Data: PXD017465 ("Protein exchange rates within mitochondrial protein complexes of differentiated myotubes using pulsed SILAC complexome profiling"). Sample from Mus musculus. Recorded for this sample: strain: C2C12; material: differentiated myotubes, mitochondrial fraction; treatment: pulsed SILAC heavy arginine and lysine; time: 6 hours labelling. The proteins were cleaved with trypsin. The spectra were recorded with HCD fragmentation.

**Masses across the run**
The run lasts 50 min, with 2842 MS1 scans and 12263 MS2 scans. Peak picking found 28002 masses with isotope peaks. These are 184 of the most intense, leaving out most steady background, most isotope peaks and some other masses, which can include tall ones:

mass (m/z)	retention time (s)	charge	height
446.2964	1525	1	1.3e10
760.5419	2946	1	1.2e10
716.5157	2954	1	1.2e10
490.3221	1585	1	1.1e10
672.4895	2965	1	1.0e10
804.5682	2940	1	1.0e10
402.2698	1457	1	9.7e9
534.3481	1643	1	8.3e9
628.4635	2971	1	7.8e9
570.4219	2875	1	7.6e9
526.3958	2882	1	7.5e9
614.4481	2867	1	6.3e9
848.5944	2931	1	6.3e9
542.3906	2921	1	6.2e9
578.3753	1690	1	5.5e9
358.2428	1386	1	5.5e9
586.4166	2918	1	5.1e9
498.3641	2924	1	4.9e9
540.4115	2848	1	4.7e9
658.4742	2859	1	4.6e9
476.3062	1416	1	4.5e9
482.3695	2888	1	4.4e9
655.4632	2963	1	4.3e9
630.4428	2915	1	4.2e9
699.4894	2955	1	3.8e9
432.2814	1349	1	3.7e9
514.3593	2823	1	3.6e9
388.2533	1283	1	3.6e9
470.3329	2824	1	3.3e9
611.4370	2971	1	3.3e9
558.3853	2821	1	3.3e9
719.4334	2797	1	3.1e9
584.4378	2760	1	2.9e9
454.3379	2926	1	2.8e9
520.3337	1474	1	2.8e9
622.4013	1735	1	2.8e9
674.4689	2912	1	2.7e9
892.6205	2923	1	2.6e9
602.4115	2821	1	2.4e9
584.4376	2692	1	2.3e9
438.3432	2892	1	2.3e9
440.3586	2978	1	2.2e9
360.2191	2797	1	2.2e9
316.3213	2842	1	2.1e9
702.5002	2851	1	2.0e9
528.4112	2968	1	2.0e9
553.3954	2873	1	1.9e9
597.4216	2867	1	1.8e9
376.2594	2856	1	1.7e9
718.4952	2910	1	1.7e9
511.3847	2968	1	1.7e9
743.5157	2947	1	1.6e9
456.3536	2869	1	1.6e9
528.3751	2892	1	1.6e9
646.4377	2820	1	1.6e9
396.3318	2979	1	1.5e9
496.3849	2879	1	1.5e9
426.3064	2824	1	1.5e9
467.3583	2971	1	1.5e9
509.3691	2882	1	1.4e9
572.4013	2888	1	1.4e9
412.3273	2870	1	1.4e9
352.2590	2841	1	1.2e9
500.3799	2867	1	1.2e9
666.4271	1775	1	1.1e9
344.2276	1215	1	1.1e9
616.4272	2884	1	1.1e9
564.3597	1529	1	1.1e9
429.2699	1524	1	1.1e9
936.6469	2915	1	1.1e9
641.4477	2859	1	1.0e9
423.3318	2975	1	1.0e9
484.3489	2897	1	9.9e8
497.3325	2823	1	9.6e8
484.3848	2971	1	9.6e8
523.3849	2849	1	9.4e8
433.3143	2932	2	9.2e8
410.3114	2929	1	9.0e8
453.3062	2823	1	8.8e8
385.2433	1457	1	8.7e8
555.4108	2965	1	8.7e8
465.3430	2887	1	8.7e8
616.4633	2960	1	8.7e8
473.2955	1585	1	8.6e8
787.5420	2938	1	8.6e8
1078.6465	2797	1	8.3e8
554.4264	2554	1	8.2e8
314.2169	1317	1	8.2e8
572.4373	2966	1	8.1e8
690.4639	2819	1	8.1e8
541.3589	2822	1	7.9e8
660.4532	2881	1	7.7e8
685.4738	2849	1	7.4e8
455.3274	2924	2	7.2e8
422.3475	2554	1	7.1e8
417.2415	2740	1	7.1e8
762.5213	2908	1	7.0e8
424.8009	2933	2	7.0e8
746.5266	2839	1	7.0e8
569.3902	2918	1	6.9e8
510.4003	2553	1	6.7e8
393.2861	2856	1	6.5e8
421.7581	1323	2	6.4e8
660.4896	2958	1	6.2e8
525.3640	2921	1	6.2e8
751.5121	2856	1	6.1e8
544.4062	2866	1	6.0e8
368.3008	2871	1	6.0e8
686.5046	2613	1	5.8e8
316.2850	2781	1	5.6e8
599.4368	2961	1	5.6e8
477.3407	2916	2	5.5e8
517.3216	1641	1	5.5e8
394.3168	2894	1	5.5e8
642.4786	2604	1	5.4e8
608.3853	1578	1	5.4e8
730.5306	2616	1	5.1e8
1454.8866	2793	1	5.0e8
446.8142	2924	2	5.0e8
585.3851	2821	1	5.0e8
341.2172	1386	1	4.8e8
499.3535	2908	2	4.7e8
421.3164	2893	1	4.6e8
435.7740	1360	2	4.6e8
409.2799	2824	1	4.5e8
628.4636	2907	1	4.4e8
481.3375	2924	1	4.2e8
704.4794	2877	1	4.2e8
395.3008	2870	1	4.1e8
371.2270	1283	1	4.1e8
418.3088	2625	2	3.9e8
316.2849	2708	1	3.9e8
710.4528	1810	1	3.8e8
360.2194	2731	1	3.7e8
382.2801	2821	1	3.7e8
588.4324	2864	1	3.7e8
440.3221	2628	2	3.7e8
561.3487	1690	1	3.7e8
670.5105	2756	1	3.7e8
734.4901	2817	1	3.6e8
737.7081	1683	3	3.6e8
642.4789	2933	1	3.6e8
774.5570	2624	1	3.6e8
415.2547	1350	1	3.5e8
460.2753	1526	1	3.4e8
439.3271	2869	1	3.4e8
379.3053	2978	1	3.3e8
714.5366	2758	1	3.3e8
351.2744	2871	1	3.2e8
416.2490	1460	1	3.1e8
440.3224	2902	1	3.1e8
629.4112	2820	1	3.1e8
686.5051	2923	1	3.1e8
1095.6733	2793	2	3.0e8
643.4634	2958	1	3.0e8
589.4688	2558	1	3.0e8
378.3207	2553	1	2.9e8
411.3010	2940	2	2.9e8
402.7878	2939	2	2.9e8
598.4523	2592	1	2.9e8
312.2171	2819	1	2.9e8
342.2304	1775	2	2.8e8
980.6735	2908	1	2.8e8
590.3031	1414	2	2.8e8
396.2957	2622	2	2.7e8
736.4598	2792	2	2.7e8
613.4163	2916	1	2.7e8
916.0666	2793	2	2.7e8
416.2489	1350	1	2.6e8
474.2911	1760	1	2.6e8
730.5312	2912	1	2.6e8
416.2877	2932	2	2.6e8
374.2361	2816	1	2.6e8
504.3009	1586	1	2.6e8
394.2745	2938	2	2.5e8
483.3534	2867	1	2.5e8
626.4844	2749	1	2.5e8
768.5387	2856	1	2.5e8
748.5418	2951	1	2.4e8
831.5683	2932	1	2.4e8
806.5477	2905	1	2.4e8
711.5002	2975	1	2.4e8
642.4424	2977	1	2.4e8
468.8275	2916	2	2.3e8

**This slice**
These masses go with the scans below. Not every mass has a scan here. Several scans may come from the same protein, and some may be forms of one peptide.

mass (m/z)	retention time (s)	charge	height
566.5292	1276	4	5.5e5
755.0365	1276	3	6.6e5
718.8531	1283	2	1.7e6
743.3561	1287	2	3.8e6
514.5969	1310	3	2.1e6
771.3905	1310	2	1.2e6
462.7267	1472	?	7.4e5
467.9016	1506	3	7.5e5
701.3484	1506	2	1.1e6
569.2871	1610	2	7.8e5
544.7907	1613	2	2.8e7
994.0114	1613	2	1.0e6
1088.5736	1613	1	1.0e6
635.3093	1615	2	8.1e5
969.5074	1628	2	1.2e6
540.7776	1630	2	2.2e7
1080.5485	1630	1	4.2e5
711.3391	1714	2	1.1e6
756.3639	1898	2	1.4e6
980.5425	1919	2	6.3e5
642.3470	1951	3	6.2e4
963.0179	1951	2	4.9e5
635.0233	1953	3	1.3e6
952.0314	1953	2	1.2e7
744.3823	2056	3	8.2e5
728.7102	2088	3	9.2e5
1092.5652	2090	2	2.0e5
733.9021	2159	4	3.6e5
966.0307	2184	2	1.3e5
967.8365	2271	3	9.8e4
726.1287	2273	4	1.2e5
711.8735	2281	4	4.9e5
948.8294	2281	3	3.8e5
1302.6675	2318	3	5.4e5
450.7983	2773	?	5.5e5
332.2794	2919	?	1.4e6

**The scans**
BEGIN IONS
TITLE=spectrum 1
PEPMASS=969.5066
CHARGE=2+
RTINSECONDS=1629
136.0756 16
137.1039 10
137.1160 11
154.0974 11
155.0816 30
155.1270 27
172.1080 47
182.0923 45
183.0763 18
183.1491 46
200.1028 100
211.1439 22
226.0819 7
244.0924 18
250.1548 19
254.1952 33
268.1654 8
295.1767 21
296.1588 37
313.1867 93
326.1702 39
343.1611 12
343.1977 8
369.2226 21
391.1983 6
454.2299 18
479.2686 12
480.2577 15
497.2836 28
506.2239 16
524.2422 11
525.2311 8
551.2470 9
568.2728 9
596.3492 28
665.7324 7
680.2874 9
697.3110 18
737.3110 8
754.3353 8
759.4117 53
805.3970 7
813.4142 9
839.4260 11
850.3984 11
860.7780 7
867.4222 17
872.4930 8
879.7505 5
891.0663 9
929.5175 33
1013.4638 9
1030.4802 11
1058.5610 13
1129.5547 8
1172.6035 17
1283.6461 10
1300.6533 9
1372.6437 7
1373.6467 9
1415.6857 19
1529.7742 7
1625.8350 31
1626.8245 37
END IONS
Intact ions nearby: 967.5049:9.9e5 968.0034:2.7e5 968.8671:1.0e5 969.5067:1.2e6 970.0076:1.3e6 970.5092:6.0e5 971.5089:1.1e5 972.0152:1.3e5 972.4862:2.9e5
Match: QAIPLDQNEGIYVQDVK[Label:13C(6)15N(2)] - 99%
Source protein: Major vault protein (Mvp, Q9EQK5)
Matched peaks: [(136.0756, "imm Y"), (137.1160, "y1-18"), (155.1270, "y1"), (172.1080, "a2"), (182.0923, "b2-18"), (183.0763, "b2-17"), (183.1491, "int(IP-28)"), (200.1028, "b2"), (211.1439, "int(IP)"), (244.0924, "int(DQ)"), (254.1952, "y2"), (295.1767, "b3-18"), (296.1588, "b3-17"), (313.1867, "b3"), (326.1702, "int(PLD)"), (343.1611, "int(VQD)"), (369.2226, "y3"), (391.1983, "int(YVQ)"), (454.2299, "int(PLDQ)"), (479.2686, "y4-18"), (480.2577, "y4-17"), (497.2836, "y4"), (506.2239, "int(YVQD)"), (568.2728, "int(PLDQN)"), (596.3492, "y5"), (697.3110, "int(PLDQNE)"), (759.4117, "y6"), (813.4142, "y14^2"), (872.4930, "y7"), (929.5175, "y8"), (1058.5610, "y9"), (1172.6035, "y10"), (1283.6461, "y11-17"), (1300.6533, "y11"), (1415.6857, "y12"), (1625.8350, "y14"), (1626.8245, "y14 M+1")]

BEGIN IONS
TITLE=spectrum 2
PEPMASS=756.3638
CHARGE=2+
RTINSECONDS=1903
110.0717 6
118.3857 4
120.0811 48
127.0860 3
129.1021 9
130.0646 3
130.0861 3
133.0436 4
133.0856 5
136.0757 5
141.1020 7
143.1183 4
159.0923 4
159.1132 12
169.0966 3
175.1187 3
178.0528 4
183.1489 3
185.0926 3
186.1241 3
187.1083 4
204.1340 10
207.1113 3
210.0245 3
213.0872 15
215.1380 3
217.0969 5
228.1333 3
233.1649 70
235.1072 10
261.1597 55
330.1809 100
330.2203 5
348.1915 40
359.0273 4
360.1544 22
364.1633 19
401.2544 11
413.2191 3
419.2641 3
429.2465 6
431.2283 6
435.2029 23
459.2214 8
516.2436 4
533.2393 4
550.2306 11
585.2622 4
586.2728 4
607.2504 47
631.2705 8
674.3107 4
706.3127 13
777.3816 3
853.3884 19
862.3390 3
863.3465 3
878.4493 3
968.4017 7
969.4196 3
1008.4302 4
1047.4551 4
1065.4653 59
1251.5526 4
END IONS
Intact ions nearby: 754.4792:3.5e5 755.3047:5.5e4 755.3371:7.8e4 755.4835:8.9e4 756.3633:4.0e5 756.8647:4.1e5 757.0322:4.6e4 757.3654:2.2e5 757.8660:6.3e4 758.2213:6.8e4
Match: unknown

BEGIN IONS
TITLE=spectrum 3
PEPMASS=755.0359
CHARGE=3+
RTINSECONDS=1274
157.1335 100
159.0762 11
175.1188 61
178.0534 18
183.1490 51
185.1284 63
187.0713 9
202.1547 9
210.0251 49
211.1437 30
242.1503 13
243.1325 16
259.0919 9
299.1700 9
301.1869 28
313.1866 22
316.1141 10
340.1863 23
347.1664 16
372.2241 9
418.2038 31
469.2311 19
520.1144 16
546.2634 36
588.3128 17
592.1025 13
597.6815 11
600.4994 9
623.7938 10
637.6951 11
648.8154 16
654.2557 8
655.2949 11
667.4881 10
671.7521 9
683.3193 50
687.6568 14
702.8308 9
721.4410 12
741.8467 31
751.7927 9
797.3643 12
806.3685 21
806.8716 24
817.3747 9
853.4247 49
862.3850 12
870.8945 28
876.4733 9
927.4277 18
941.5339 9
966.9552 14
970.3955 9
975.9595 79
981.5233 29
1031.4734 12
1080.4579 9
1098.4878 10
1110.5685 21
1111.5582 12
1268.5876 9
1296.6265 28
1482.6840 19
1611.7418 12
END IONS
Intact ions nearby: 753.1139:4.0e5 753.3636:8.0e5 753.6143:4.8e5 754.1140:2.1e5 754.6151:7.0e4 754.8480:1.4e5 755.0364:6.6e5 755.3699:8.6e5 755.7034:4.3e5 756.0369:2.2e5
Match: ALQPLEEGEGEEKVAHQAGDR - 99%
Source protein: Major vault protein (Mvp, Q9EQK5)
Matched peaks: [(157.1335, "a2"), (159.0762, "int(EG-28)"), (175.1188, "y1"), (183.1490, "int(PL-28)"), (185.1284, "b2"), (187.0713, "int(EG)"), (211.1437, "int(PL)"), (242.1503, "int(LQ)"), (243.1325, "int(LE)"), (259.0919, "int(EE)"), (313.1866, "b3"), (316.1141, "int(EEG)"), (340.1863, "int(PLE)"), (347.1664, "y3"), (418.2038, "y4"), (469.2311, "int(PLEE)"), (546.2634, "y5"), (648.8154, "y12^2"), (655.2949, "int(PLEEGE)"), (683.3193, "y6"), (741.8467, "y14^2"), (797.3643, "y15-18^2"), (806.3685, "y15^2"), (806.8716, "y15^2 M+1"), (853.4247, "y8"), (862.3850, "y16-17^2"), (870.8945, "y16^2"), (927.4277, "y17^2"), (966.9552, "y18-18^2"), (975.9595, "y18^2"), (981.5233, "y9"), (1031.4734, "y19-17^2"), (1110.5685, "y10"), (1296.6265, "y12"), (1482.6840, "y14"), (1611.7418, "y15")]

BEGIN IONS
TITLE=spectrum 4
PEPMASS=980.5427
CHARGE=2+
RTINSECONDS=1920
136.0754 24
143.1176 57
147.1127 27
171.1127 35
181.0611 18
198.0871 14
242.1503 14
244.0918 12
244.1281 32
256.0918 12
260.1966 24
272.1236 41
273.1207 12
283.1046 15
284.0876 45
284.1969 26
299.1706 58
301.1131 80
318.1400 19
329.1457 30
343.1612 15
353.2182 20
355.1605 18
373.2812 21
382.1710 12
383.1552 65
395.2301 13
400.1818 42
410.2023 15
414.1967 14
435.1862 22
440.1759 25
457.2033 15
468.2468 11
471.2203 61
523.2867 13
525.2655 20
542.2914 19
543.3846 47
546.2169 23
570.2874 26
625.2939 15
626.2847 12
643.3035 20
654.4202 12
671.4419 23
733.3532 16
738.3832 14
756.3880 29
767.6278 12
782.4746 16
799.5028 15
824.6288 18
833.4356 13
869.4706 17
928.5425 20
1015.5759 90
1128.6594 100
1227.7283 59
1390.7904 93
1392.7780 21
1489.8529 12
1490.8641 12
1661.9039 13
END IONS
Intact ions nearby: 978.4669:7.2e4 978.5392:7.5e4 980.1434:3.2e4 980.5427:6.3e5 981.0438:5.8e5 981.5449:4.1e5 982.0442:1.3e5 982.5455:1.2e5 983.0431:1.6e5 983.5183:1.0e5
Match: GIQD[Carbamidomethyl]VYVLSEQQGLLLK - 90%
Source protein: Major vault protein (Mvp, Q9EQK5)
Matched peaks: [(136.0754, "imm Y"), (143.1176, "a2"), (147.1127, "y1"), (171.1127, "b2"), (242.1503, "int(IQ)"), (244.1281, "int(D[Carbamidomethyl]V-28)"), (260.1966, "y2"), (272.1236, "int(D[Carbamidomethyl]V)"), (273.1207, "int(QD[Carbamidomethyl]-28)"), (284.1969, "int(GLL)"), (299.1706, "b3"), (301.1131, "int(QD[Carbamidomethyl])"), (373.2812, "y3"), (400.1818, "int(QD[Carbamidomethyl]V)"), (414.1967, "int(IQD[Carbamidomethyl])"), (435.1862, "int(D[Carbamidomethyl]VY)"), (471.2203, "b4"), (542.2914, "a5"), (543.3846, "y5"), (570.2874, "b5"), (654.4202, "y6-17"), (671.4419, "y6"), (733.3532, "b6"), (782.4746, "y7-17"), (799.5028, "y7"), (928.5425, "y8"), (1015.5759, "y9"), (1128.6594, "y10"), (1227.7283, "y11"), (1390.7904, "y12"), (1489.8529, "y13"), (1490.8641, "y13 M+1"), (1661.9039, "y14")]

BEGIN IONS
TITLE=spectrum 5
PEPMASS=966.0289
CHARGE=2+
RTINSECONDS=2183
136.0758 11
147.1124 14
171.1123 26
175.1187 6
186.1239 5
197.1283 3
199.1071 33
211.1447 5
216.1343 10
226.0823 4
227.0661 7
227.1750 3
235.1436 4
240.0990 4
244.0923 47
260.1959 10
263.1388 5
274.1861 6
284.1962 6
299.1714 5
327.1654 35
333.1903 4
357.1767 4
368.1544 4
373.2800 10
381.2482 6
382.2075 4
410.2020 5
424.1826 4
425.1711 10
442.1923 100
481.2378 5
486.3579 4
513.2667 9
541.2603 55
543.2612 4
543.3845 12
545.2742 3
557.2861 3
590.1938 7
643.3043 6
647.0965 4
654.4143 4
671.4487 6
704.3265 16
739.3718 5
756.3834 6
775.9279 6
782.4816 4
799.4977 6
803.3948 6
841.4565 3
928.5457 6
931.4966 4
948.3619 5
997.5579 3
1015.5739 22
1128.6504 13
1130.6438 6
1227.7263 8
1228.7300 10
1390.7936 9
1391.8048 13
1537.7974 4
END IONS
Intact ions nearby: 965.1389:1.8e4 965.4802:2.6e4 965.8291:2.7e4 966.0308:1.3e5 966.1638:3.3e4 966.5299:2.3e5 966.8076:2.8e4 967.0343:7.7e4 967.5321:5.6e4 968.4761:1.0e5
Compared with scan 4, the neutral mass is about 29.03 Da lighter. Recurring here: that scan's y5, y6, y7, y8, y9, y10, y11 and y12. Shifted by that mass: scan 4's b4 to 442.1923, b5 to 541.2603, b6 to 704.3265.
Match: [Formyl]-GIQDVYVLSEQQGLLLK - 90%
Source protein: Major vault protein (Mvp, Q9EQK5)
Matched peaks: [(136.0758, "imm Y"), (147.1124, "y1"), (171.1123, "a2"), (199.1071, "b2"), (227.1750, "int(LL)"), (235.1436, "int(VY-28)"), (244.0923, "int(QD)"), (260.1959, "y2"), (263.1388, "int(VY)"), (284.1962, "int(GLL)"), (299.1714, "a3"), (327.1654, "b3"), (357.1767, "int(IQD)"), (373.2800, "y3"), (424.1826, "b4-18"), (442.1923, "b4"), (513.2667, "a5"), (541.2603, "b5"), (543.3845, "y5"), (654.4143, "y6-17"), (671.4487, "y6"), (704.3265, "b6"), (782.4816, "y7-17"), (799.4977, "y7"), (803.3948, "b7"), (928.5457, "y8"), (997.5579, "y9-18"), (1015.5739, "y9"), (1128.6504, "y10"), (1227.7263, "y11"), (1228.7300, "y11 M+1"), (1390.7936, "y12"), (1391.8048, "y12 M+1")]

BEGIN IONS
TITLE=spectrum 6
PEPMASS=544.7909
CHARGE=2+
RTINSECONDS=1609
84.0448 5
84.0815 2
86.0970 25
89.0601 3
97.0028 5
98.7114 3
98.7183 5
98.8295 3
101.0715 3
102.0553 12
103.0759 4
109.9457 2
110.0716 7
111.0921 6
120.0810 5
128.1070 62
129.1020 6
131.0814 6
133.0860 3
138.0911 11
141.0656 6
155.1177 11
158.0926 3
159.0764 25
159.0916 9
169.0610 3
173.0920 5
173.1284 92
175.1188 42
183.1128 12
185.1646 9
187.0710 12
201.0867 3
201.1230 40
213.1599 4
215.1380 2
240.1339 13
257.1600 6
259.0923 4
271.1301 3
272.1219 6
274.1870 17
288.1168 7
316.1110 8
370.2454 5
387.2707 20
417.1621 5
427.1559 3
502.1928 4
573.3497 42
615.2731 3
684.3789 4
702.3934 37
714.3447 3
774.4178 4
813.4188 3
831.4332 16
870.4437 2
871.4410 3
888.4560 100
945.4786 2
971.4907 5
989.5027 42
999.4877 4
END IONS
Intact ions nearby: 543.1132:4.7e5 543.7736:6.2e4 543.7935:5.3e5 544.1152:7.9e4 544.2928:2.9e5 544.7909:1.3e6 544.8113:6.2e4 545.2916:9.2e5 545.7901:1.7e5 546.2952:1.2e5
Match: VTGEEWLVR - 99%
Source protein: Major vault protein (Mvp, Q9EQK5)
Matched peaks: [(84.0448, "imm E-18"), (86.0970, "imm L/I"), (102.0553, "imm E"), (131.0814, "int(TG-28)"), (141.0656, "int(TG-18)"), (158.0926, "y1-17"), (159.0764, "int(TG)"), (159.0916, "imm W"), (169.0610, "int(GE-18)"), (173.1284, "a2"), (175.1188, "y1"), (183.1128, "b2-18"), (185.1646, "int(LV-28)"), (187.0710, "int(GE)"), (201.1230, "b2"), (213.1599, "int(LV)"), (240.1339, "b3-18"), (257.1600, "y2-17"), (259.0923, "int(EE)"), (274.1870, "y2"), (288.1168, "int(TGE)"), (316.1110, "int(GEE)"), (370.2454, "y3-17"), (387.2707, "y3"), (417.1621, "int(TGEE)"), (502.1928, "int(GEEW)"), (573.3497, "y4"), (684.3789, "y5-18"), (702.3934, "y5"), (813.4188, "y6-18"), (831.4332, "y6"), (870.4437, "y7-18"), (888.4560, "y7"), (971.4907, "y8-18"), (989.5027, "y8")]

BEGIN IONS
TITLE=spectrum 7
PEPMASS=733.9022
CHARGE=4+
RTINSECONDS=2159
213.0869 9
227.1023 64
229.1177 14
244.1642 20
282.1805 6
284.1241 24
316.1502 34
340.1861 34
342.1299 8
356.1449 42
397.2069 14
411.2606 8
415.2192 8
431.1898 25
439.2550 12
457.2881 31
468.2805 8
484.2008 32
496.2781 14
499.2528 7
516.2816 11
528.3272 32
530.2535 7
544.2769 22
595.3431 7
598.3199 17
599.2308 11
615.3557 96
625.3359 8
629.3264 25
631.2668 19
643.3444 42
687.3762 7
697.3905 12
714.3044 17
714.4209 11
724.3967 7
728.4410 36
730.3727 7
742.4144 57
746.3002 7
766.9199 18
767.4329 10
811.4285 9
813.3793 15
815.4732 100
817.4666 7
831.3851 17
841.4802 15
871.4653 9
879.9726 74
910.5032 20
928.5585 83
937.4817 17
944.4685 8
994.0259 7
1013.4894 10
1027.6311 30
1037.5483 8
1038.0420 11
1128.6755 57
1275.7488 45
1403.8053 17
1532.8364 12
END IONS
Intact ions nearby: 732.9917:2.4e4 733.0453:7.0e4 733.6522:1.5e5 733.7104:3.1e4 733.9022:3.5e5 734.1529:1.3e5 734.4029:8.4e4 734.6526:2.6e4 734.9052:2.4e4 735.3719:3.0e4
Match: no reliable match

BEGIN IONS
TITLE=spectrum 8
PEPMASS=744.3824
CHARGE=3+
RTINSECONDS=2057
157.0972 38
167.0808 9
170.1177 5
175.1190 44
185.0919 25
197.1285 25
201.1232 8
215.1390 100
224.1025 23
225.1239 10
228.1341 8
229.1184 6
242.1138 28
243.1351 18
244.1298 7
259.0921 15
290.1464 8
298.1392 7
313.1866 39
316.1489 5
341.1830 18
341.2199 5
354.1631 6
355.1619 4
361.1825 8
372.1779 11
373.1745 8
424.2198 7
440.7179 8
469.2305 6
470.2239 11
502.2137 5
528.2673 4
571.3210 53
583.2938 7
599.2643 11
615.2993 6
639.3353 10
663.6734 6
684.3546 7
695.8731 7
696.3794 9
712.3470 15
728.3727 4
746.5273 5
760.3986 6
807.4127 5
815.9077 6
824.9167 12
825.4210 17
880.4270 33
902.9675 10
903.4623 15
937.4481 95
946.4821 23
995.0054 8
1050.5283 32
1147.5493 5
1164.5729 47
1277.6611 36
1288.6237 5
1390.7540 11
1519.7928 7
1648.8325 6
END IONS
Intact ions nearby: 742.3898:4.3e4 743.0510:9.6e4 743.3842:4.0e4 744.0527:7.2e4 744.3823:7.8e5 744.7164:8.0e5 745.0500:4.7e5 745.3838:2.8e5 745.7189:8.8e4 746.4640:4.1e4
Match: ELPSGVEELLNLGH[Carbamidomethyl]DPLADR - 40% or ELPSGVEELLNLGHD[Carbamidomethyl]PLADR - 35% or another sequence or form - 25%
Source protein: Major vault protein (Mvp, Q9EQK5), if the peptide is right
Matched peaks, taking the likeliest candidate: [(157.0972, "int(GV)"), (167.0808, "int(PS-18)"), (175.1190, "y1"), (185.0919, "int(PS)"), (201.1232, "int(VE-28)"), (215.1390, "a2"), (224.1025, "int(PSG-18)"), (225.1239, "b2-18"), (228.1341, "int(LN)"), (229.1184, "int(VE)"), (242.1138, "int(PSG)"), (243.1351, "b2"), (244.1298, "int(SGV)"), (259.0921, "int(EE)"), (290.1464, "y2"), (341.1830, "int(PSGV)"), (341.2199, "int(LLN)"), (361.1825, "y3"), (372.1779, "int(EEL)"), (373.1745, "int(SGVE)"), (440.7179, "y7^2"), (469.2305, "y8^2"), (470.2239, "int(PSGVE)"), (571.3210, "y5"), (599.2643, "int(PSGVEE)"), (639.3353, "y11^2"), (663.6734, "y18^3"), (684.3546, "a7"), (695.8731, "y12^2"), (696.3794, "y12^2 M+1"), (712.3470, "b7"), (760.3986, "y13^2"), (815.9077, "y14-18^2"), (824.9167, "y14^2"), (825.4210, "y14^2 M+1"), (880.4270, "y7"), (902.9675, "y16^2"), (903.4623, "y16^2 M+1"), (937.4481, "y8"), (946.4821, "y17^2"), (995.0054, "y18^2"), (1050.5283, "y9"), (1147.5493, "y10-17"), (1164.5729, "y10"), (1277.6611, "y11"), (1390.7540, "y12"), (1519.7928, "y13"), (1648.8325, "y14")]

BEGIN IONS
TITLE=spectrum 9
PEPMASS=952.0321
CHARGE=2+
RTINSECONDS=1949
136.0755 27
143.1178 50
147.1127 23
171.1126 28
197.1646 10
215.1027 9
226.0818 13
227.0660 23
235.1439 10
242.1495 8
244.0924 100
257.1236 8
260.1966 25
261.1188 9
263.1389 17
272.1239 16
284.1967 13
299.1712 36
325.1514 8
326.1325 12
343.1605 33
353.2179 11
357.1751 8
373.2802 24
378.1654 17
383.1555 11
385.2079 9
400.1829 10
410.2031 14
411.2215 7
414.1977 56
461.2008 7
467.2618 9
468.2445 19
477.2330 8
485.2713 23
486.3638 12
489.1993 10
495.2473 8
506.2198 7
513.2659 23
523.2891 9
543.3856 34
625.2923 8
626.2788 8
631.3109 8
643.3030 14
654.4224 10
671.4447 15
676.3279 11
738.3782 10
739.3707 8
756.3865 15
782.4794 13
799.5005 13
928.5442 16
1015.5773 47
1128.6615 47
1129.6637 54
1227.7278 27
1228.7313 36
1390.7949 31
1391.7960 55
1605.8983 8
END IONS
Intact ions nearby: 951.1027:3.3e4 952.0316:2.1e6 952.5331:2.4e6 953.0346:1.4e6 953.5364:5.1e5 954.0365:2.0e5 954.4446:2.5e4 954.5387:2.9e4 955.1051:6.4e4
Relative to scan 4, this peptide measures about 57.02 Da lighter. The peaks in common include scan 4's y5, y6, y7, y8, y9, y10, y11 and y12. Moved by the same mass: scan 4's b4 to 414.1977, b5 to 513.2659, b6 to 676.3279.
Match: GIQDVYVLSEQQGLLLK - 99%
Source protein: Major vault protein (Mvp, Q9EQK5)
Matched peaks: [(136.0755, "imm Y"), (143.1178, "a2"), (147.1127, "y1"), (171.1126, "b2"), (215.1027, "int(DV)"), (235.1439, "int(VY-28)"), (242.1495, "int(IQ)"), (244.0924, "int(QD)"), (257.1236, "int(QQ)"), (260.1966, "y2"), (263.1389, "int(VY)"), (284.1967, "int(GLL)"), (299.1712, "b3"), (343.1605, "int(QDV)"), (357.1751, "int(IQD)"), (373.2802, "y3"), (378.1654, "int(DVY)"), (414.1977, "b4"), (477.2330, "int(DVYV)"), (485.2713, "a5"), (486.3638, "y4"), (506.2198, "int(QDVY)"), (513.2659, "b5"), (543.3856, "y5"), (654.4224, "y6-17"), (671.4447, "y6"), (676.3279, "b6"), (782.4794, "y7-17"), (799.5005, "y7"), (928.5442, "y8"), (1015.5773, "y9"), (1128.6615, "y10"), (1129.6637, "y10 M+1"), (1227.7278, "y11"), (1228.7313, "y11 M+1"), (1390.7949, "y12")]

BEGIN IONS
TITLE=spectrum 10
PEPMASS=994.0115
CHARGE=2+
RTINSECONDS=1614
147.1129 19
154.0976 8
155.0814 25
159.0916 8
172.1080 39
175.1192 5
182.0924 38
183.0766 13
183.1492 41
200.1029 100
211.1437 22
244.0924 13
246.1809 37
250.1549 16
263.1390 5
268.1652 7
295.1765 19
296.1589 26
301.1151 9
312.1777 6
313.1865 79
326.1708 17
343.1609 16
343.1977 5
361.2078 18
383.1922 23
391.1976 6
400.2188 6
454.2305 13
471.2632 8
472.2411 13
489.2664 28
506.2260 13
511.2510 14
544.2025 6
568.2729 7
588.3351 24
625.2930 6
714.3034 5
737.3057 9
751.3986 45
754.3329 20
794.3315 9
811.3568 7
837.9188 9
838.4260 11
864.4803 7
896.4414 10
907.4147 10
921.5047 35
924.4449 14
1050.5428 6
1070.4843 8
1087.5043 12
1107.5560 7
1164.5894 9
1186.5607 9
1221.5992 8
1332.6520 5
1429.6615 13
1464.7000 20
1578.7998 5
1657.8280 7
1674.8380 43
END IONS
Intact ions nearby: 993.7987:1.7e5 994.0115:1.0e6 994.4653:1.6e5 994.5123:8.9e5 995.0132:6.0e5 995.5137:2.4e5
Match: QAIPLD[Carbamidomethyl]QNEGIYVQDVK - 40% or QAIPLDQNE[Carbamidomethyl]GIYVQDVK - 25% or another sequence or form - 35%
Source protein: Major vault protein (Mvp, Q9EQK5), if the peptide is right
Matched peaks, taking the likeliest candidate: [(147.1129, "y1"), (172.1080, "a2"), (182.0924, "b2-18"), (183.0766, "b2-17"), (183.1492, "int(IP-28)"), (200.1029, "b2"), (211.1437, "int(IP)"), (244.0924, "int(NE)"), (246.1809, "y2"), (263.1390, "int(YV)"), (295.1765, "b3-18"), (296.1589, "b3-17"), (301.1151, "int(D[Carbamidomethyl]Q)"), (313.1865, "b3"), (343.1609, "int(VQD)"), (343.1977, "y3-18"), (361.2078, "y3"), (383.1922, "int(PLD[Carbamidomethyl])"), (391.1976, "int(YVQ)"), (472.2411, "y4-17"), (489.2664, "y4"), (506.2260, "int(YVQD)"), (511.2510, "int(PLD[Carbamidomethyl]Q)"), (544.2025, "int(D[Carbamidomethyl]QNE)"), (588.3351, "y5"), (625.2930, "int(PLD[Carbamidomethyl]QN)"), (751.3986, "y6"), (754.3329, "int(PLD[Carbamidomethyl]QNE)"), (837.9188, "y14^2"), (838.4260, "y14^2 M+1"), (864.4803, "y7"), (921.5047, "y8"), (1050.5428, "y9"), (1164.5894, "y10"), (1464.7000, "y12"), (1674.8380, "y14")]

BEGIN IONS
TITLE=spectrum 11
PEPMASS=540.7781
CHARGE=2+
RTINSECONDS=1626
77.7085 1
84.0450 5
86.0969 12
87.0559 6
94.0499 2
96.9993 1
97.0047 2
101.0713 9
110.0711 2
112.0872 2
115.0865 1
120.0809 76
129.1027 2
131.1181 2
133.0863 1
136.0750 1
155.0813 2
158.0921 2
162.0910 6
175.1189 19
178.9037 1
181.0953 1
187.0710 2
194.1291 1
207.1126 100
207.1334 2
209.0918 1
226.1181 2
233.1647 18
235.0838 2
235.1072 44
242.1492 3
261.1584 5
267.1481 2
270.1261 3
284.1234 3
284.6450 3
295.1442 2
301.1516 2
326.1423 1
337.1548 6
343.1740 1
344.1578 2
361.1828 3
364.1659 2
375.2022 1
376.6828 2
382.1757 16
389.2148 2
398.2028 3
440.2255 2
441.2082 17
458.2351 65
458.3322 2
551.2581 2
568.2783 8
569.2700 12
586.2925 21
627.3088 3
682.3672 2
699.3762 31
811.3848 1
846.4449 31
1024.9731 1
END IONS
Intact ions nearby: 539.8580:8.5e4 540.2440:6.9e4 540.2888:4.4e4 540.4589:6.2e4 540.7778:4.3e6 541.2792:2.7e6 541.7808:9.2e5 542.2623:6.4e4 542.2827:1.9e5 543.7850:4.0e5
Match: SFFLQPGER - 99%
Source protein: Major vault protein (Mvp, Q9EQK5)
Matched peaks: [(84.0450, "imm E-18"), (86.0969, "imm L/I"), (101.0713, "imm Q"), (112.0872, "imm R-17"), (120.0809, "imm F"), (155.0813, "int(PG)"), (158.0921, "y1-17"), (175.1189, "y1"), (187.0710, "int(GE)"), (207.1126, "a2"), (226.1181, "int(QP)"), (233.1647, "int(FL-28)"), (235.1072, "b2"), (242.1492, "int(LQ)"), (261.1584, "int(FL)"), (267.1481, "int(FF-28)"), (284.1234, "int(PGE)"), (284.6450, "y5-18^2"), (295.1442, "int(FF)"), (343.1740, "y3-18"), (344.1578, "y3-17"), (361.1828, "y3"), (364.1659, "b3-18"), (382.1757, "b3"), (389.2148, "int(FLQ)"), (440.2255, "y4-18"), (441.2082, "y4-17"), (458.2351, "y4"), (568.2783, "y5-18"), (569.2700, "y5-17"), (586.2925, "y5"), (699.3762, "y6"), (846.4449, "y7")]

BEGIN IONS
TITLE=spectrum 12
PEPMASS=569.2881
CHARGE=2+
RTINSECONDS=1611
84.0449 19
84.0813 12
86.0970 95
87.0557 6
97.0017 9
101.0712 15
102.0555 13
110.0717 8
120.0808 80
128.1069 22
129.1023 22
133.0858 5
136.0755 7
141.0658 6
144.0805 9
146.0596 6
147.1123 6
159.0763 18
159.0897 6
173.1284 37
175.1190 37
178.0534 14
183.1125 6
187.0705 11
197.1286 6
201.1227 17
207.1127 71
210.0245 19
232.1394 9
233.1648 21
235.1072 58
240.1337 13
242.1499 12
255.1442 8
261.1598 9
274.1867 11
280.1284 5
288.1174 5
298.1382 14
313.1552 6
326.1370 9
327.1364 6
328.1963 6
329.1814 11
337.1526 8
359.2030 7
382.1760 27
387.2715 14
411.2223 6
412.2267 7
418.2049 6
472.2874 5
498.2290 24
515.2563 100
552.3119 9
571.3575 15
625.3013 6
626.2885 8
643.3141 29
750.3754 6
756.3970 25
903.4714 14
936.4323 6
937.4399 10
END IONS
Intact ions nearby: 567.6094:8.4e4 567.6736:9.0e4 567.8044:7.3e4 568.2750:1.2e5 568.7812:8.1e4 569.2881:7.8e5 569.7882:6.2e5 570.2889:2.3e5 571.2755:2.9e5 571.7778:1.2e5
Relative to scan 11, this peptide measures about 57.02 Da heavier. The peaks in common include that scan's b2, b3 and y1. Moved by the same mass: that scan's y3 to 418.2049, y4 to 515.2563, y5 to 643.3141, y6 to 756.3970, y7 to 903.4714.
Match: SFFLQPGE[Carbamidomethyl]R - 70% or another sequence or form - 30%
Source protein: Major vault protein (Mvp, Q9EQK5), if the peptide is right
Matched peaks: [(84.0449, "imm Q-17"), (86.0970, "imm L/I"), (101.0712, "imm Q"), (120.0808, "imm F"), (175.1190, "y1"), (207.1127, "a2"), (233.1648, "int(FL-28)"), (235.1072, "b2"), (242.1499, "int(LQ)"), (261.1598, "int(FL)"), (313.1552, "y5-18^2"), (382.1760, "b3"), (418.2049, "y3"), (498.2290, "y4-17"), (515.2563, "y4"), (625.3013, "y5-18"), (626.2885, "y5-17"), (643.3141, "y5"), (756.3970, "y6"), (903.4714, "y7")]

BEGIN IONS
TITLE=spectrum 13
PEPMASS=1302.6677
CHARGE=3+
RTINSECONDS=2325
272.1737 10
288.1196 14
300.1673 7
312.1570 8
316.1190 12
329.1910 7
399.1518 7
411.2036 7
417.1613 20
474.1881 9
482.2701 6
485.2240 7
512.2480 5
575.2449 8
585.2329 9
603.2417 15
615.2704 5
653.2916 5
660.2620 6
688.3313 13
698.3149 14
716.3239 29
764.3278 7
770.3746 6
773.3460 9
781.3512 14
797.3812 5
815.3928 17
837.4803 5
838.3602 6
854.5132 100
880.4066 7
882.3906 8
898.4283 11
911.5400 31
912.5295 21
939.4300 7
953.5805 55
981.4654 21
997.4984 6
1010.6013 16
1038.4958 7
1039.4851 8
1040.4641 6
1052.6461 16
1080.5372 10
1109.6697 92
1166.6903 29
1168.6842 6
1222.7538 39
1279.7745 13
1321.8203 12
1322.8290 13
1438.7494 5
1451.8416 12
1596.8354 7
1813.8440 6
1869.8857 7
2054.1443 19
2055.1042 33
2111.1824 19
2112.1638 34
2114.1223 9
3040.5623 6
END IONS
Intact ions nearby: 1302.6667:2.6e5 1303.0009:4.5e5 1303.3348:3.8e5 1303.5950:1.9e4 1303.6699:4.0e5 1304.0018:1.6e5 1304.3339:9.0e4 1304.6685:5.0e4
Match: none found

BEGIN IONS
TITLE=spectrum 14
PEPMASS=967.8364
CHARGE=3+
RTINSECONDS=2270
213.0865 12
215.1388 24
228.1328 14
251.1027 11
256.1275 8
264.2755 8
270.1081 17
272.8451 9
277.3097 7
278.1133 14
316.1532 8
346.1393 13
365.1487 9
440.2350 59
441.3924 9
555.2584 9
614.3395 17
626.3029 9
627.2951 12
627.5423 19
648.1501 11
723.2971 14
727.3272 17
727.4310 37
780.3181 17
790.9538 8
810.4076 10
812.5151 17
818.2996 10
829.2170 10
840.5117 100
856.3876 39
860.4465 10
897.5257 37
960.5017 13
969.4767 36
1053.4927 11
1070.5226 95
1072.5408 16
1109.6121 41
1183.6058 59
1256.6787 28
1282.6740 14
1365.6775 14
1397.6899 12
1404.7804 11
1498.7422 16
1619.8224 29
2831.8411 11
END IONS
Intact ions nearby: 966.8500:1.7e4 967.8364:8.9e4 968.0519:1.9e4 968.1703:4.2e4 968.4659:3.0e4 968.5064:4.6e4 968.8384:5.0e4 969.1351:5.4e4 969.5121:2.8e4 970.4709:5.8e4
Match: RALC[Carbamidomethyl]LLLGPDFFTDVITIETADH[Carbamidomethyl]AR - 70% or another sequence or form - 30%
Source protein: Major vault protein (Mvp, Q9EQK5), if the peptide is right
Matched peaks: [(213.0865, "int(PD)"), (215.1388, "int(IT)"), (270.1081, "int(GPD)"), (440.2350, "y3"), (555.2584, "y4"), (614.3395, "b5"), (626.3029, "y5"), (723.2971, "int(PDFFTD)"), (727.4310, "b6"), (810.4076, "b14^2"), (812.5151, "a7"), (840.5117, "b7"), (856.3876, "y7"), (897.5257, "b8"), (969.4767, "y8"), (1053.4927, "y9-17"), (1070.5226, "y9"), (1109.6121, "b10"), (1183.6058, "y10"), (1256.6787, "b11"), (1282.6740, "y11"), (1397.6899, "y12"), (1498.7422, "y13"), (1619.8224, "b14")]

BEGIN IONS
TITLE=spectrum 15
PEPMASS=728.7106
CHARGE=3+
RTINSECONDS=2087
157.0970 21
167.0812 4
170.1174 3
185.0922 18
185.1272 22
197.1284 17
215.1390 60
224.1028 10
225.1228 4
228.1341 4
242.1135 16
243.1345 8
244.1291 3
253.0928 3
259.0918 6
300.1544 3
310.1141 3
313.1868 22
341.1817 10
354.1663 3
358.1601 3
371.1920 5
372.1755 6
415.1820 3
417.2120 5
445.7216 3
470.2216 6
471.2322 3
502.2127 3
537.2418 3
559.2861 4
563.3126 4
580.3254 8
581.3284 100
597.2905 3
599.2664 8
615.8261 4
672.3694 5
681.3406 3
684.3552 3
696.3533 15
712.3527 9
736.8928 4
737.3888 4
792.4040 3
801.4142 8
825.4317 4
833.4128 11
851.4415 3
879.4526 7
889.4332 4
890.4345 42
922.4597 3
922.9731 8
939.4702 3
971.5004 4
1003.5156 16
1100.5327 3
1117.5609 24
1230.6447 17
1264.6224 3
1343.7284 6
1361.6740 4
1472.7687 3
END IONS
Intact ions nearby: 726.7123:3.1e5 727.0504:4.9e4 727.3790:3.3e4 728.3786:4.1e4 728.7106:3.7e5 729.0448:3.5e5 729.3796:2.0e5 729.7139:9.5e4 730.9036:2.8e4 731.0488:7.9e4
Match: ELPSGVEELLNLGHDPLADR[Label:13C(6)15N(4)] - 99%
Source protein: Major vault protein (Mvp, Q9EQK5)
Matched peaks: [(157.0970, "int(GV)"), (167.0812, "int(PS-18)"), (185.0922, "int(PS)"), (185.1272, "y1"), (215.1390, "a2"), (224.1028, "int(PSG-18)"), (225.1228, "b2-18"), (228.1341, "int(LN)"), (242.1135, "int(PSG)"), (243.1345, "b2"), (244.1291, "int(SGV)"), (253.0928, "int(HD)"), (259.0918, "int(EE)"), (300.1544, "y2"), (310.1141, "int(GHD)"), (341.1817, "int(PSGV)"), (354.1663, "y3-17"), (358.1601, "int(VEE)"), (371.1920, "y3"), (372.1755, "int(EEL)"), (415.1820, "int(GVEE)"), (417.2120, "y7^2"), (445.7216, "y8^2"), (470.2216, "int(PSGVE)"), (559.2861, "y10^2"), (563.3126, "y5-18"), (581.3284, "y5"), (599.2664, "int(PSGVEE)"), (615.8261, "y11^2"), (672.3694, "y12^2"), (684.3552, "a7"), (696.3533, "y6"), (712.3527, "b7"), (736.8928, "y13^2"), (737.3888, "y13^2 M+1"), (792.4040, "y14-18^2"), (801.4142, "y14^2"), (833.4128, "y7"), (879.4526, "y16^2"), (890.4345, "y8"), (922.9731, "y17^2"), (971.5004, "y18^2"), (1003.5156, "y9"), (1100.5327, "y10-17"), (1117.5609, "y10"), (1230.6447, "y11"), (1343.7284, "y12"), (1472.7687, "y13")]

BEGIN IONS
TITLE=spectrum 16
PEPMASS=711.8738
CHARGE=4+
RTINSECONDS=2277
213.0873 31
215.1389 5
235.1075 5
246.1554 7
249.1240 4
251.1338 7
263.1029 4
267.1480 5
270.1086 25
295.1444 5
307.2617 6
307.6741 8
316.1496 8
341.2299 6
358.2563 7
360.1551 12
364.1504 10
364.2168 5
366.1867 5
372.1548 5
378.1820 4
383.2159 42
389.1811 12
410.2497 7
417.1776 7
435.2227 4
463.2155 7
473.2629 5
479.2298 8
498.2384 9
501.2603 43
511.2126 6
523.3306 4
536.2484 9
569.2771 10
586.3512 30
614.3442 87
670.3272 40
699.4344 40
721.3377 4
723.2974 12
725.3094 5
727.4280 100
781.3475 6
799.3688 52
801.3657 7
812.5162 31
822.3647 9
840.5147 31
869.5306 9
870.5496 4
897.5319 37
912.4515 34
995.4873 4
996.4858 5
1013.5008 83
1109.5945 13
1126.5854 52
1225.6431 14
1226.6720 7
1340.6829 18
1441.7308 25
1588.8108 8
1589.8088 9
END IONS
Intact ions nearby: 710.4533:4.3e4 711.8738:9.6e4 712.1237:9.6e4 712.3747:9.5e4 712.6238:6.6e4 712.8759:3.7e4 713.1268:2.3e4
Match: RALC[Carbamidomethyl]LLLGPDFFTDVITIETADHAR - 99%
Source protein: Major vault protein (Mvp, Q9EQK5)
Matched peaks: [(213.0873, "int(PD)"), (215.1389, "int(IT)"), (235.1075, "int(DF-28)"), (246.1554, "y2"), (249.1240, "int(FT)"), (251.1338, "b4^2"), (263.1029, "int(DF)"), (267.1480, "int(FF-28)"), (270.1086, "int(GPD)"), (295.1444, "int(FF)"), (307.6741, "b5^2"), (316.1496, "int(TDV)"), (341.2299, "b3"), (360.1551, "int(PDF)"), (364.1504, "int(FTD)"), (364.2168, "b6^2"), (366.1867, "y3-17"), (383.2159, "y3"), (417.1776, "int(GPDF)"), (463.2155, "int(FTDV)"), (473.2629, "a4"), (498.2384, "y4"), (501.2603, "b4"), (569.2771, "y5"), (586.3512, "a5"), (614.3442, "b5"), (670.3272, "y6"), (699.4344, "a6"), (723.2974, "int(PDFFTD)"), (727.4280, "b6"), (799.3688, "y7"), (812.5162, "a7"), (840.5147, "b7"), (897.5319, "b8"), (912.4515, "y8"), (995.4873, "y9-18"), (996.4858, "y9-17"), (1013.5008, "y9"), (1126.5854, "y10"), (1225.6431, "y11"), (1340.6829, "y12"), (1441.7308, "y13"), (1588.8108, "y14"), (1589.8088, "y14 M+1")]

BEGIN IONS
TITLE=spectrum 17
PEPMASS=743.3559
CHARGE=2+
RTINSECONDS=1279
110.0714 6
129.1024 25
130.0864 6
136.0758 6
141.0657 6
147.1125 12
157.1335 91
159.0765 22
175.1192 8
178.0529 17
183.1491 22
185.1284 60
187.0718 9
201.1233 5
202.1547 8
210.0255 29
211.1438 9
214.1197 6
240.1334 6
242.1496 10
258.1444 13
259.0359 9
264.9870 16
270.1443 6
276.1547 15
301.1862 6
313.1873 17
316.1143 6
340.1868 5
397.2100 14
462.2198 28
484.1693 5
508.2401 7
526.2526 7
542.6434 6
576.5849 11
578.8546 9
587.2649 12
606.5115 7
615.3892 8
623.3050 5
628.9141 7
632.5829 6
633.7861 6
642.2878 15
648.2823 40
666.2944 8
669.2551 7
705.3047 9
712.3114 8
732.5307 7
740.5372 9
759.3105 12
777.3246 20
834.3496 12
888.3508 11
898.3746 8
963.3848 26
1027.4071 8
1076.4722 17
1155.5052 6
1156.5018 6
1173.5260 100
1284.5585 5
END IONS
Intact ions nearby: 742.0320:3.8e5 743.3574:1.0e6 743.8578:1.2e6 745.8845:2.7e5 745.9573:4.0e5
Against scan 3, the neutral mass is about 777.39 Da lighter. Shared peaks include that scan's b2 and b3. Shifted by that mass, divided by the ion's charge: that scan's y18^2 to 587.2649 (y10^2 here).
Match: ALQPLE[Carbamidomethyl]EGEGEEK - 70% or another sequence or form - 30%
Source protein: Major vault protein (Mvp, Q9EQK5), if the peptide is right
Matched peaks: [(129.1024, "y1-18"), (130.0864, "y1-17"), (147.1125, "y1"), (157.1335, "a2"), (159.0765, "int(EG-28)"), (183.1491, "int(PL-28)"), (185.1284, "b2"), (187.0718, "int(EG)"), (211.1438, "int(PL)"), (242.1496, "int(LQ)"), (258.1444, "y2-18"), (276.1547, "y2"), (313.1873, "b3"), (316.1143, "int(E[Carbamidomethyl]E)"), (397.2100, "int(PLE[Carbamidomethyl])"), (462.2198, "y4"), (526.2526, "int(PLE[Carbamidomethyl]E)"), (587.2649, "y10^2"), (642.2878, "y11-18^2"), (648.2823, "y6"), (712.3114, "int(PLE[Carbamidomethyl]EGE)"), (759.3105, "y7-18"), (777.3246, "y7"), (963.3848, "y8"), (1076.4722, "y9"), (1155.5052, "y10-18"), (1156.5018, "y10-17"), (1173.5260, "y10"), (1284.5585, "y11-17")]

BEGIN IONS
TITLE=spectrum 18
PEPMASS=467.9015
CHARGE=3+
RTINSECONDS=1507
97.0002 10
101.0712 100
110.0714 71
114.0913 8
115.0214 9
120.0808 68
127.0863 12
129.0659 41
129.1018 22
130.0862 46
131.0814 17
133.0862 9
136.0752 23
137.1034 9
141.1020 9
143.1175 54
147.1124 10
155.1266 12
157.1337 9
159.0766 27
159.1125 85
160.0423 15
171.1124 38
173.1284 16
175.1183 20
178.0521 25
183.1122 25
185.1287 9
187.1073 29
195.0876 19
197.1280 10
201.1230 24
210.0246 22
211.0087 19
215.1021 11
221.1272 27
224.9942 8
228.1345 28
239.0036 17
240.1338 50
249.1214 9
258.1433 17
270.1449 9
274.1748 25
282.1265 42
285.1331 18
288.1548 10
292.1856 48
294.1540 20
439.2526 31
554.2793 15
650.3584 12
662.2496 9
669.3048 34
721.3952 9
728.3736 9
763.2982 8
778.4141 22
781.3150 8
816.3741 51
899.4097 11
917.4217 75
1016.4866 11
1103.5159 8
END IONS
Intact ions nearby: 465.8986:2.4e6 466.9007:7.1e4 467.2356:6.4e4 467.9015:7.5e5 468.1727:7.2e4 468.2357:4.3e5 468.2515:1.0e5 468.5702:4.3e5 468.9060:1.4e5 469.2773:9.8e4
Match: GAVASVTFDDFHK[Label:13C(6)15N(2)] - 99%
Source protein: Major vault protein (Mvp, Q9EQK5)
Matched peaks: [(101.0712, "a2"), (110.0714, "imm H"), (120.0808, "imm F"), (129.0659, "b2"), (155.1266, "y1"), (228.1345, "b3"), (240.1338, "int(VAS-18)"), (258.1433, "int(VAS)"), (270.1449, "int(SVT-18)"), (274.1748, "y2-18"), (288.1548, "int(SVT)"), (292.1856, "y2"), (439.2526, "y3"), (554.2793, "y4"), (669.3048, "y5"), (816.3741, "y6"), (899.4097, "y7-18"), (917.4217, "y7"), (1016.4866, "y8"), (1103.5159, "y9")]

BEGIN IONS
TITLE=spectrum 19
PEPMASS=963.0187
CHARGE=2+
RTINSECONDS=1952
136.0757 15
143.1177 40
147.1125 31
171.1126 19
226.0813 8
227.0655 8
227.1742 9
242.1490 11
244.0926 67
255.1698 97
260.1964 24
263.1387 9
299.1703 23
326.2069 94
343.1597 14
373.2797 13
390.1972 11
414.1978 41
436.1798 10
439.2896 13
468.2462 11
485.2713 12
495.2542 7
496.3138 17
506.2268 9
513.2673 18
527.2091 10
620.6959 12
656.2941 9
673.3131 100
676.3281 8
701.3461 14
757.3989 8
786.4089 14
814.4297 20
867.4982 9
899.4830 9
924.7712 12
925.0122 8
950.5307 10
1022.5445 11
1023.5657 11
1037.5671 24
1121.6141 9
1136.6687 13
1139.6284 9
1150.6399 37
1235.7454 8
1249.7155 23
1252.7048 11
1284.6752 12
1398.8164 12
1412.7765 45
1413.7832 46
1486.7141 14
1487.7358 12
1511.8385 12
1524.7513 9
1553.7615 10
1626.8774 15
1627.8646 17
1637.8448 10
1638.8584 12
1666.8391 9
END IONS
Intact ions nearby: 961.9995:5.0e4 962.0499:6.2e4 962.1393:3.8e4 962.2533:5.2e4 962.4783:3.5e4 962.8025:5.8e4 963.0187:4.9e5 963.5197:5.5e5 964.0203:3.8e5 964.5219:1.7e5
Against scan 9, this peptide measures about 21.97 Da heavier. The peaks in common include scan 9's b2, b3, b4, b5, b6, y1, y2 and y3. Moved by the same mass: scan 9's y8 to 950.5307, y9 to 1037.5671, y10 to 1150.6399, y11 to 1249.7155, y12 to 1412.7765.
Match: GIQDVYVLSEQQGLLLK plus a sodium ion in place of a proton (+21.982 Da), site not determined - 90%
Source protein: Major vault protein (Mvp, Q9EQK5)
Matched peaks: [(136.0757, "imm Y"), (143.1177, "a2"), (147.1125, "y1"), (171.1126, "b2"), (260.1964, "y2"), (299.1703, "b3"), (343.1597, "int(QDV)"), (373.2797, "y3"), (414.1978, "b4"), (485.2713, "a5"), (495.2542, "b5-18"), (506.2268, "int(QDVY)"), (513.2673, "b5"), (676.3281, "b6"), (950.5307, "y8"), (1037.5671, "y9"), (1150.6399, "y10"), (1249.7155, "y11"), (1412.7765, "y12"), (1413.7832, "y12 M+1"), (1511.8385, "y13"), (1626.8774, "y14")]

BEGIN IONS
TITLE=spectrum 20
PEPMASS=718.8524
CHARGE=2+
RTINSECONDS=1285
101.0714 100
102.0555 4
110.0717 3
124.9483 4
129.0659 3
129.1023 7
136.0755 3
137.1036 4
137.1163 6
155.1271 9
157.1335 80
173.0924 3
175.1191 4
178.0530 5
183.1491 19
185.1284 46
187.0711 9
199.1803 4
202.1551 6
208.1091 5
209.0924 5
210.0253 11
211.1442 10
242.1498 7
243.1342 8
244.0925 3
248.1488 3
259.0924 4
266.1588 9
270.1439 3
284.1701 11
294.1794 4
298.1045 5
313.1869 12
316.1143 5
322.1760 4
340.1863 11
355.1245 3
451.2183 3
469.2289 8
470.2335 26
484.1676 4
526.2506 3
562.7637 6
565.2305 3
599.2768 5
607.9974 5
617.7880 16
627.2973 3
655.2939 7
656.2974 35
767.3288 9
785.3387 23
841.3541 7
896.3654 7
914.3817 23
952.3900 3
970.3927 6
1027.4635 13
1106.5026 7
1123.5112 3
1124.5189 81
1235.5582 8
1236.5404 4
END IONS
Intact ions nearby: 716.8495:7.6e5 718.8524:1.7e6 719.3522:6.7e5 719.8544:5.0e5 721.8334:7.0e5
Compared with scan 3, this peptide measures about 826.40 Da lighter. Recurring here: that scan's b2 and b3. Shifted by that mass: scan 3's y9 to 155.1271 (y1 here), y10 to 284.1701 (y2 here), y12 to 470.2335 (y4 here), y14 to 656.2974 (y6 here), y15 to 785.3387 (y7 here).
Match: ALQPLEEGEGEEK[Label:13C(6)15N(2)] - 99%
Source protein: Major vault protein (Mvp, Q9EQK5)
Matched peaks: [(101.0714, "imm Q"), (102.0555, "imm E"), (137.1163, "y1-18"), (155.1271, "y1"), (157.1335, "a2"), (183.1491, "int(PL-28)"), (185.1284, "b2"), (187.0711, "int(EG)"), (211.1442, "int(PL)"), (242.1498, "int(LQ)"), (243.1342, "int(LE)"), (244.0925, "int(GEG)"), (259.0924, "int(EE)"), (266.1588, "y2-18"), (284.1701, "y2"), (298.1045, "int(EEG-18)"), (313.1869, "b3"), (316.1143, "int(EEG)"), (322.1760, "int(PLE-18)"), (340.1863, "int(PLE)"), (469.2289, "int(PLEE)"), (470.2335, "y4"), (526.2506, "int(PLEEG)"), (562.7637, "y10^2"), (599.2768, "y5"), (617.7880, "y11-18^2"), (655.2939, "int(PLEEGE)"), (656.2974, "y6"), (767.3288, "y7-18"), (785.3387, "y7"), (896.3654, "y8-18"), (914.3817, "y8"), (1027.4635, "y9"), (1106.5026, "y10-18"), (1124.5189, "y10"), (1235.5582, "y11-17")]

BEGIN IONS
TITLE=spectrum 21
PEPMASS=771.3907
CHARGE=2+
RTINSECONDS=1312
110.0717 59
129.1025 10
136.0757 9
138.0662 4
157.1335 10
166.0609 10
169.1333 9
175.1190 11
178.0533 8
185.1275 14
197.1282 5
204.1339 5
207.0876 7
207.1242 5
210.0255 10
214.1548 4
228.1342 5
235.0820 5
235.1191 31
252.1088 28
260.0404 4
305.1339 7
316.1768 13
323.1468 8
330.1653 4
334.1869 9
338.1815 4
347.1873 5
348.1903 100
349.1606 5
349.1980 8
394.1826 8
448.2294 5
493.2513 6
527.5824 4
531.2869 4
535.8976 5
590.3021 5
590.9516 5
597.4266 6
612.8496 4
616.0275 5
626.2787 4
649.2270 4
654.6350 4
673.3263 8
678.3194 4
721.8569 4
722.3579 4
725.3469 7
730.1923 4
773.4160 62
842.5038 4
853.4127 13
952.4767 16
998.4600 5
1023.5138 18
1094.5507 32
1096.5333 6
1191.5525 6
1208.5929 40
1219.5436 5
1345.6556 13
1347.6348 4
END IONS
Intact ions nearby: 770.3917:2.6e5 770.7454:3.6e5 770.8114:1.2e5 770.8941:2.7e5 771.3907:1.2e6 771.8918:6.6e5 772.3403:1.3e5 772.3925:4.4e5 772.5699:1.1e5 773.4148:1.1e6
Match: VPHNAAVQVYDYR[Label:13C(6)15N(4)] - 99%
Source protein: Major vault protein (Mvp, Q9EQK5)
Matched peaks: [(110.0717, "imm H"), (136.0757, "imm Y"), (169.1333, "a2"), (185.1275, "y1"), (197.1282, "b2"), (207.1242, "int(PH-28)"), (228.1342, "int(VQ)"), (235.1191, "int(PH)"), (252.1088, "int(HN)"), (316.1768, "b3-18"), (323.1468, "int(HNA)"), (334.1869, "b3"), (348.1903, "y2"), (349.1606, "int(PHN)"), (394.1826, "int(HNAA)"), (448.2294, "b4"), (590.3021, "b6"), (626.2787, "y4"), (673.3263, "y11^2"), (721.8569, "y12^2"), (722.3579, "y12^2 M+1"), (725.3469, "y5"), (853.4127, "y6"), (952.4767, "y7"), (1023.5138, "y8"), (1094.5507, "y9"), (1208.5929, "y10"), (1345.6556, "y11")]

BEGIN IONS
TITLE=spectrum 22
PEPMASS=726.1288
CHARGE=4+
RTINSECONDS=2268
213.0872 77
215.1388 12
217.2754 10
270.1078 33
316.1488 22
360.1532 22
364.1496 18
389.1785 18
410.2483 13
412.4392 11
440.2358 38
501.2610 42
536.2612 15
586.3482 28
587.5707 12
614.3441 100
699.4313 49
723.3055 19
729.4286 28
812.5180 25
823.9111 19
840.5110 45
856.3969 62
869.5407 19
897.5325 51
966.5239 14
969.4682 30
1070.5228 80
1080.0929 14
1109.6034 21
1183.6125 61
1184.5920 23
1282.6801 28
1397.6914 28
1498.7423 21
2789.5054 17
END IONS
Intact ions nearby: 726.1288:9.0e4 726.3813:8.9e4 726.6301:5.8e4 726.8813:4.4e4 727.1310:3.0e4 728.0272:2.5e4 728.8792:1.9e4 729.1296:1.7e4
Relative to scan 16, the neutral mass is about 57.02 Da heavier. The peaks in common include that scan's b4, b5, b7 and b8. Shifted by that mass: scan 16's y3 to 440.2358, y7 to 856.3969, y8 to 969.4682, y9 to 1070.5228, y10 to 1183.6125.
Match: RALC[Carbamidomethyl]LLLGPDFFTDVITIETADH[Carbamidomethyl]AR - 70% or another sequence or form - 30%
Source protein: Major vault protein (Mvp, Q9EQK5), if the peptide is right
Matched peaks: [(213.0872, "int(PD)"), (215.1388, "int(IT)"), (270.1078, "int(GPD)"), (316.1488, "int(TDV)"), (360.1532, "int(PDF)"), (364.1496, "int(FTD)"), (440.2358, "y3"), (501.2610, "b4"), (586.3482, "a5"), (614.3441, "b5"), (812.5180, "a7"), (840.5110, "b7"), (856.3969, "y7"), (869.5407, "a8"), (897.5325, "b8"), (969.4682, "y8"), (1070.5228, "y9"), (1109.6034, "b10"), (1183.6125, "y10"), (1282.6801, "y11"), (1397.6914, "y12"), (1498.7423, "y13")]

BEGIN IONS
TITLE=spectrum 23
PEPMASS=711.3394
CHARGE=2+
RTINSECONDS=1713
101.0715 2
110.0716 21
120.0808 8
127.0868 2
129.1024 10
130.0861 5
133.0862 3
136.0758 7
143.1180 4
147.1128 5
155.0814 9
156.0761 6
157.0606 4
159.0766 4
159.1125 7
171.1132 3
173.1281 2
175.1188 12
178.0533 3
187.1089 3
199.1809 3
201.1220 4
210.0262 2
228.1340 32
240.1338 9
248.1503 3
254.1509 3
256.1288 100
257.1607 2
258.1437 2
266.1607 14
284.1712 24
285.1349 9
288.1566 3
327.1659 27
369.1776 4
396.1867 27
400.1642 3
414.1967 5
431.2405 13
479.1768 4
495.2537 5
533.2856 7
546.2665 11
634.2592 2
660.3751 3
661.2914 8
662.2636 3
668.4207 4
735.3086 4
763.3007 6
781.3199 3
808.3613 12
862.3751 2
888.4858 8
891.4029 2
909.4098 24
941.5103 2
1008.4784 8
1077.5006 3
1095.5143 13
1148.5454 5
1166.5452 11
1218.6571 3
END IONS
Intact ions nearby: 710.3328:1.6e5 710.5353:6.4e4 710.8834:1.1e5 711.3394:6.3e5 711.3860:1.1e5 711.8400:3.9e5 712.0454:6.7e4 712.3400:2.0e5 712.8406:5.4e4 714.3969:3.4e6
Match: [Formyl]-GAVASVTFDDFHK - 90%
Source protein: Major vault protein (Mvp, Q9EQK5)
Matched peaks: [(110.0716, "imm H"), (120.0808, "imm F"), (129.1024, "y1-18"), (130.0861, "y1-17"), (143.1180, "int(AV-28)"), (147.1128, "y1"), (157.0606, "b2"), (159.0766, "int(AS)"), (159.1125, "int(SV-28)"), (171.1132, "int(AV)"), (173.1281, "int(VT-28)"), (187.1089, "int(SV)"), (201.1220, "int(VT)"), (228.1340, "a3"), (240.1338, "int(VAS-18)"), (256.1288, "b3"), (258.1437, "int(VAS)"), (266.1607, "y2-18"), (284.1712, "y2"), (285.1349, "int(FH)"), (288.1566, "int(SVT)"), (327.1659, "b4"), (396.1867, "b5-18"), (400.1642, "int(DFH)"), (414.1967, "b5"), (431.2405, "y3"), (479.1768, "int(TFDD)"), (495.2537, "b6-18"), (546.2665, "y4"), (661.2914, "y5"), (808.3613, "y6"), (891.4029, "y7-18"), (909.4098, "y7"), (1008.4784, "y8"), (1077.5006, "y9-18"), (1095.5143, "y9"), (1148.5454, "y10-18"), (1166.5452, "y10")]

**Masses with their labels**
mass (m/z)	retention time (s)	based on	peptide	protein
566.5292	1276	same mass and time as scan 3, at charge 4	ALQPLEEGEGEEKVAHQAGDR	Mvp
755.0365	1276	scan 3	ALQPLEEGEGEEKVAHQAGDR	Mvp
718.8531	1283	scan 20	ALQPLEEGEGEEK[Label:13C(6)15N(2)]	Mvp
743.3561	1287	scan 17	ALQPLE[Carbamidomethyl]EGEGEEK (uncertain)	Mvp, if the peptide is right
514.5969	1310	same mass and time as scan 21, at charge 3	VPHNAAVQVYDYR[Label:13C(6)15N(4)]	Mvp
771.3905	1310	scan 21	VPHNAAVQVYDYR[Label:13C(6)15N(4)]	Mvp
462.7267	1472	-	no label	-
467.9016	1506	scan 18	GAVASVTFDDFHK[Label:13C(6)15N(2)]	Mvp
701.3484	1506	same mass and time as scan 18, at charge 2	GAVASVTFDDFHK[Label:13C(6)15N(2)]	Mvp
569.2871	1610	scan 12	SFFLQPGE[Carbamidomethyl]R (uncertain)	Mvp, if the peptide is right
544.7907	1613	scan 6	VTGEEWLVR	Mvp
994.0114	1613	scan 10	QAIPLD[Carbamidomethyl]QNEGIYVQDVK (only a guess)	Mvp, if the peptide is right
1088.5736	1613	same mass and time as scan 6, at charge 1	VTGEEWLVR	Mvp
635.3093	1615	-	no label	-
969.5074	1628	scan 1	QAIPLDQNEGIYVQDVK[Label:13C(6)15N(2)]	Mvp
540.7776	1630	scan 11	SFFLQPGER	Mvp
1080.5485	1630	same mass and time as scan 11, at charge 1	SFFLQPGER	Mvp
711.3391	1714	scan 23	[Formyl]-GAVASVTFDDFHK	Mvp
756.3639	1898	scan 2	no label	-
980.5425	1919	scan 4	GIQD[Carbamidomethyl]VYVLSEQQGLLLK	Mvp
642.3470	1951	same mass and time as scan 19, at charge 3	GIQDVYVLSEQQGLLLK, carrying a sodium ion in place of a proton (+21.982 Da) at an undetermined site	Mvp
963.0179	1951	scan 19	GIQDVYVLSEQQGLLLK + a sodium ion in place of a proton (+21.982 Da) (site open)	Mvp
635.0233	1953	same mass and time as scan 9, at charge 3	GIQDVYVLSEQQGLLLK	Mvp
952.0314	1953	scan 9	GIQDVYVLSEQQGLLLK	Mvp
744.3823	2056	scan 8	ELPSGVEELLNLGH[Carbamidomethyl]DPLADR (only a guess)	Mvp, if the peptide is right
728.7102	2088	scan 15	ELPSGVEELLNLGHDPLADR[Label:13C(6)15N(4)]	Mvp
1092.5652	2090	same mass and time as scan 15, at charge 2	ELPSGVEELLNLGHDPLADR[Label:13C(6)15N(4)]	Mvp
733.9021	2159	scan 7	no label	-
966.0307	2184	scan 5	[Formyl]-GIQDVYVLSEQQGLLLK	Mvp
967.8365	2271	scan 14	RALC[Carbamidomethyl]LLLGPDFFTDVITIETADH[Carbamidomethyl]AR (uncertain)	Mvp, if the peptide is right
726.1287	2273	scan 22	RALC[Carbamidomethyl]LLLGPDFFTDVITIETADH[Carbamidomethyl]AR (uncertain)	Mvp, if the peptide is right
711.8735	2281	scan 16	RALC[Carbamidomethyl]LLLGPDFFTDVITIETADHAR	Mvp
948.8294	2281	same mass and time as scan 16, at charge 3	RALC[Carbamidomethyl]LLLGPDFFTDVITIETADHAR	Mvp
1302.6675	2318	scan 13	no label	-
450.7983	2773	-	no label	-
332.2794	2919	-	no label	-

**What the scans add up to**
- Scans 1, 3, 4, 5, 6, 9, 11, 15, 16, 18, 19, 20, 21 and 23: 10 peptides of Major vault protein (Mvp, Q9EQK5). These scans cover residues 191-199, 307-315, 319-356, 378-394, 418-437, 462-474, 512-536 and 581-593 of its 861 residues. Scans 8, 10, 12, 14, 17 and 22 may belong here too.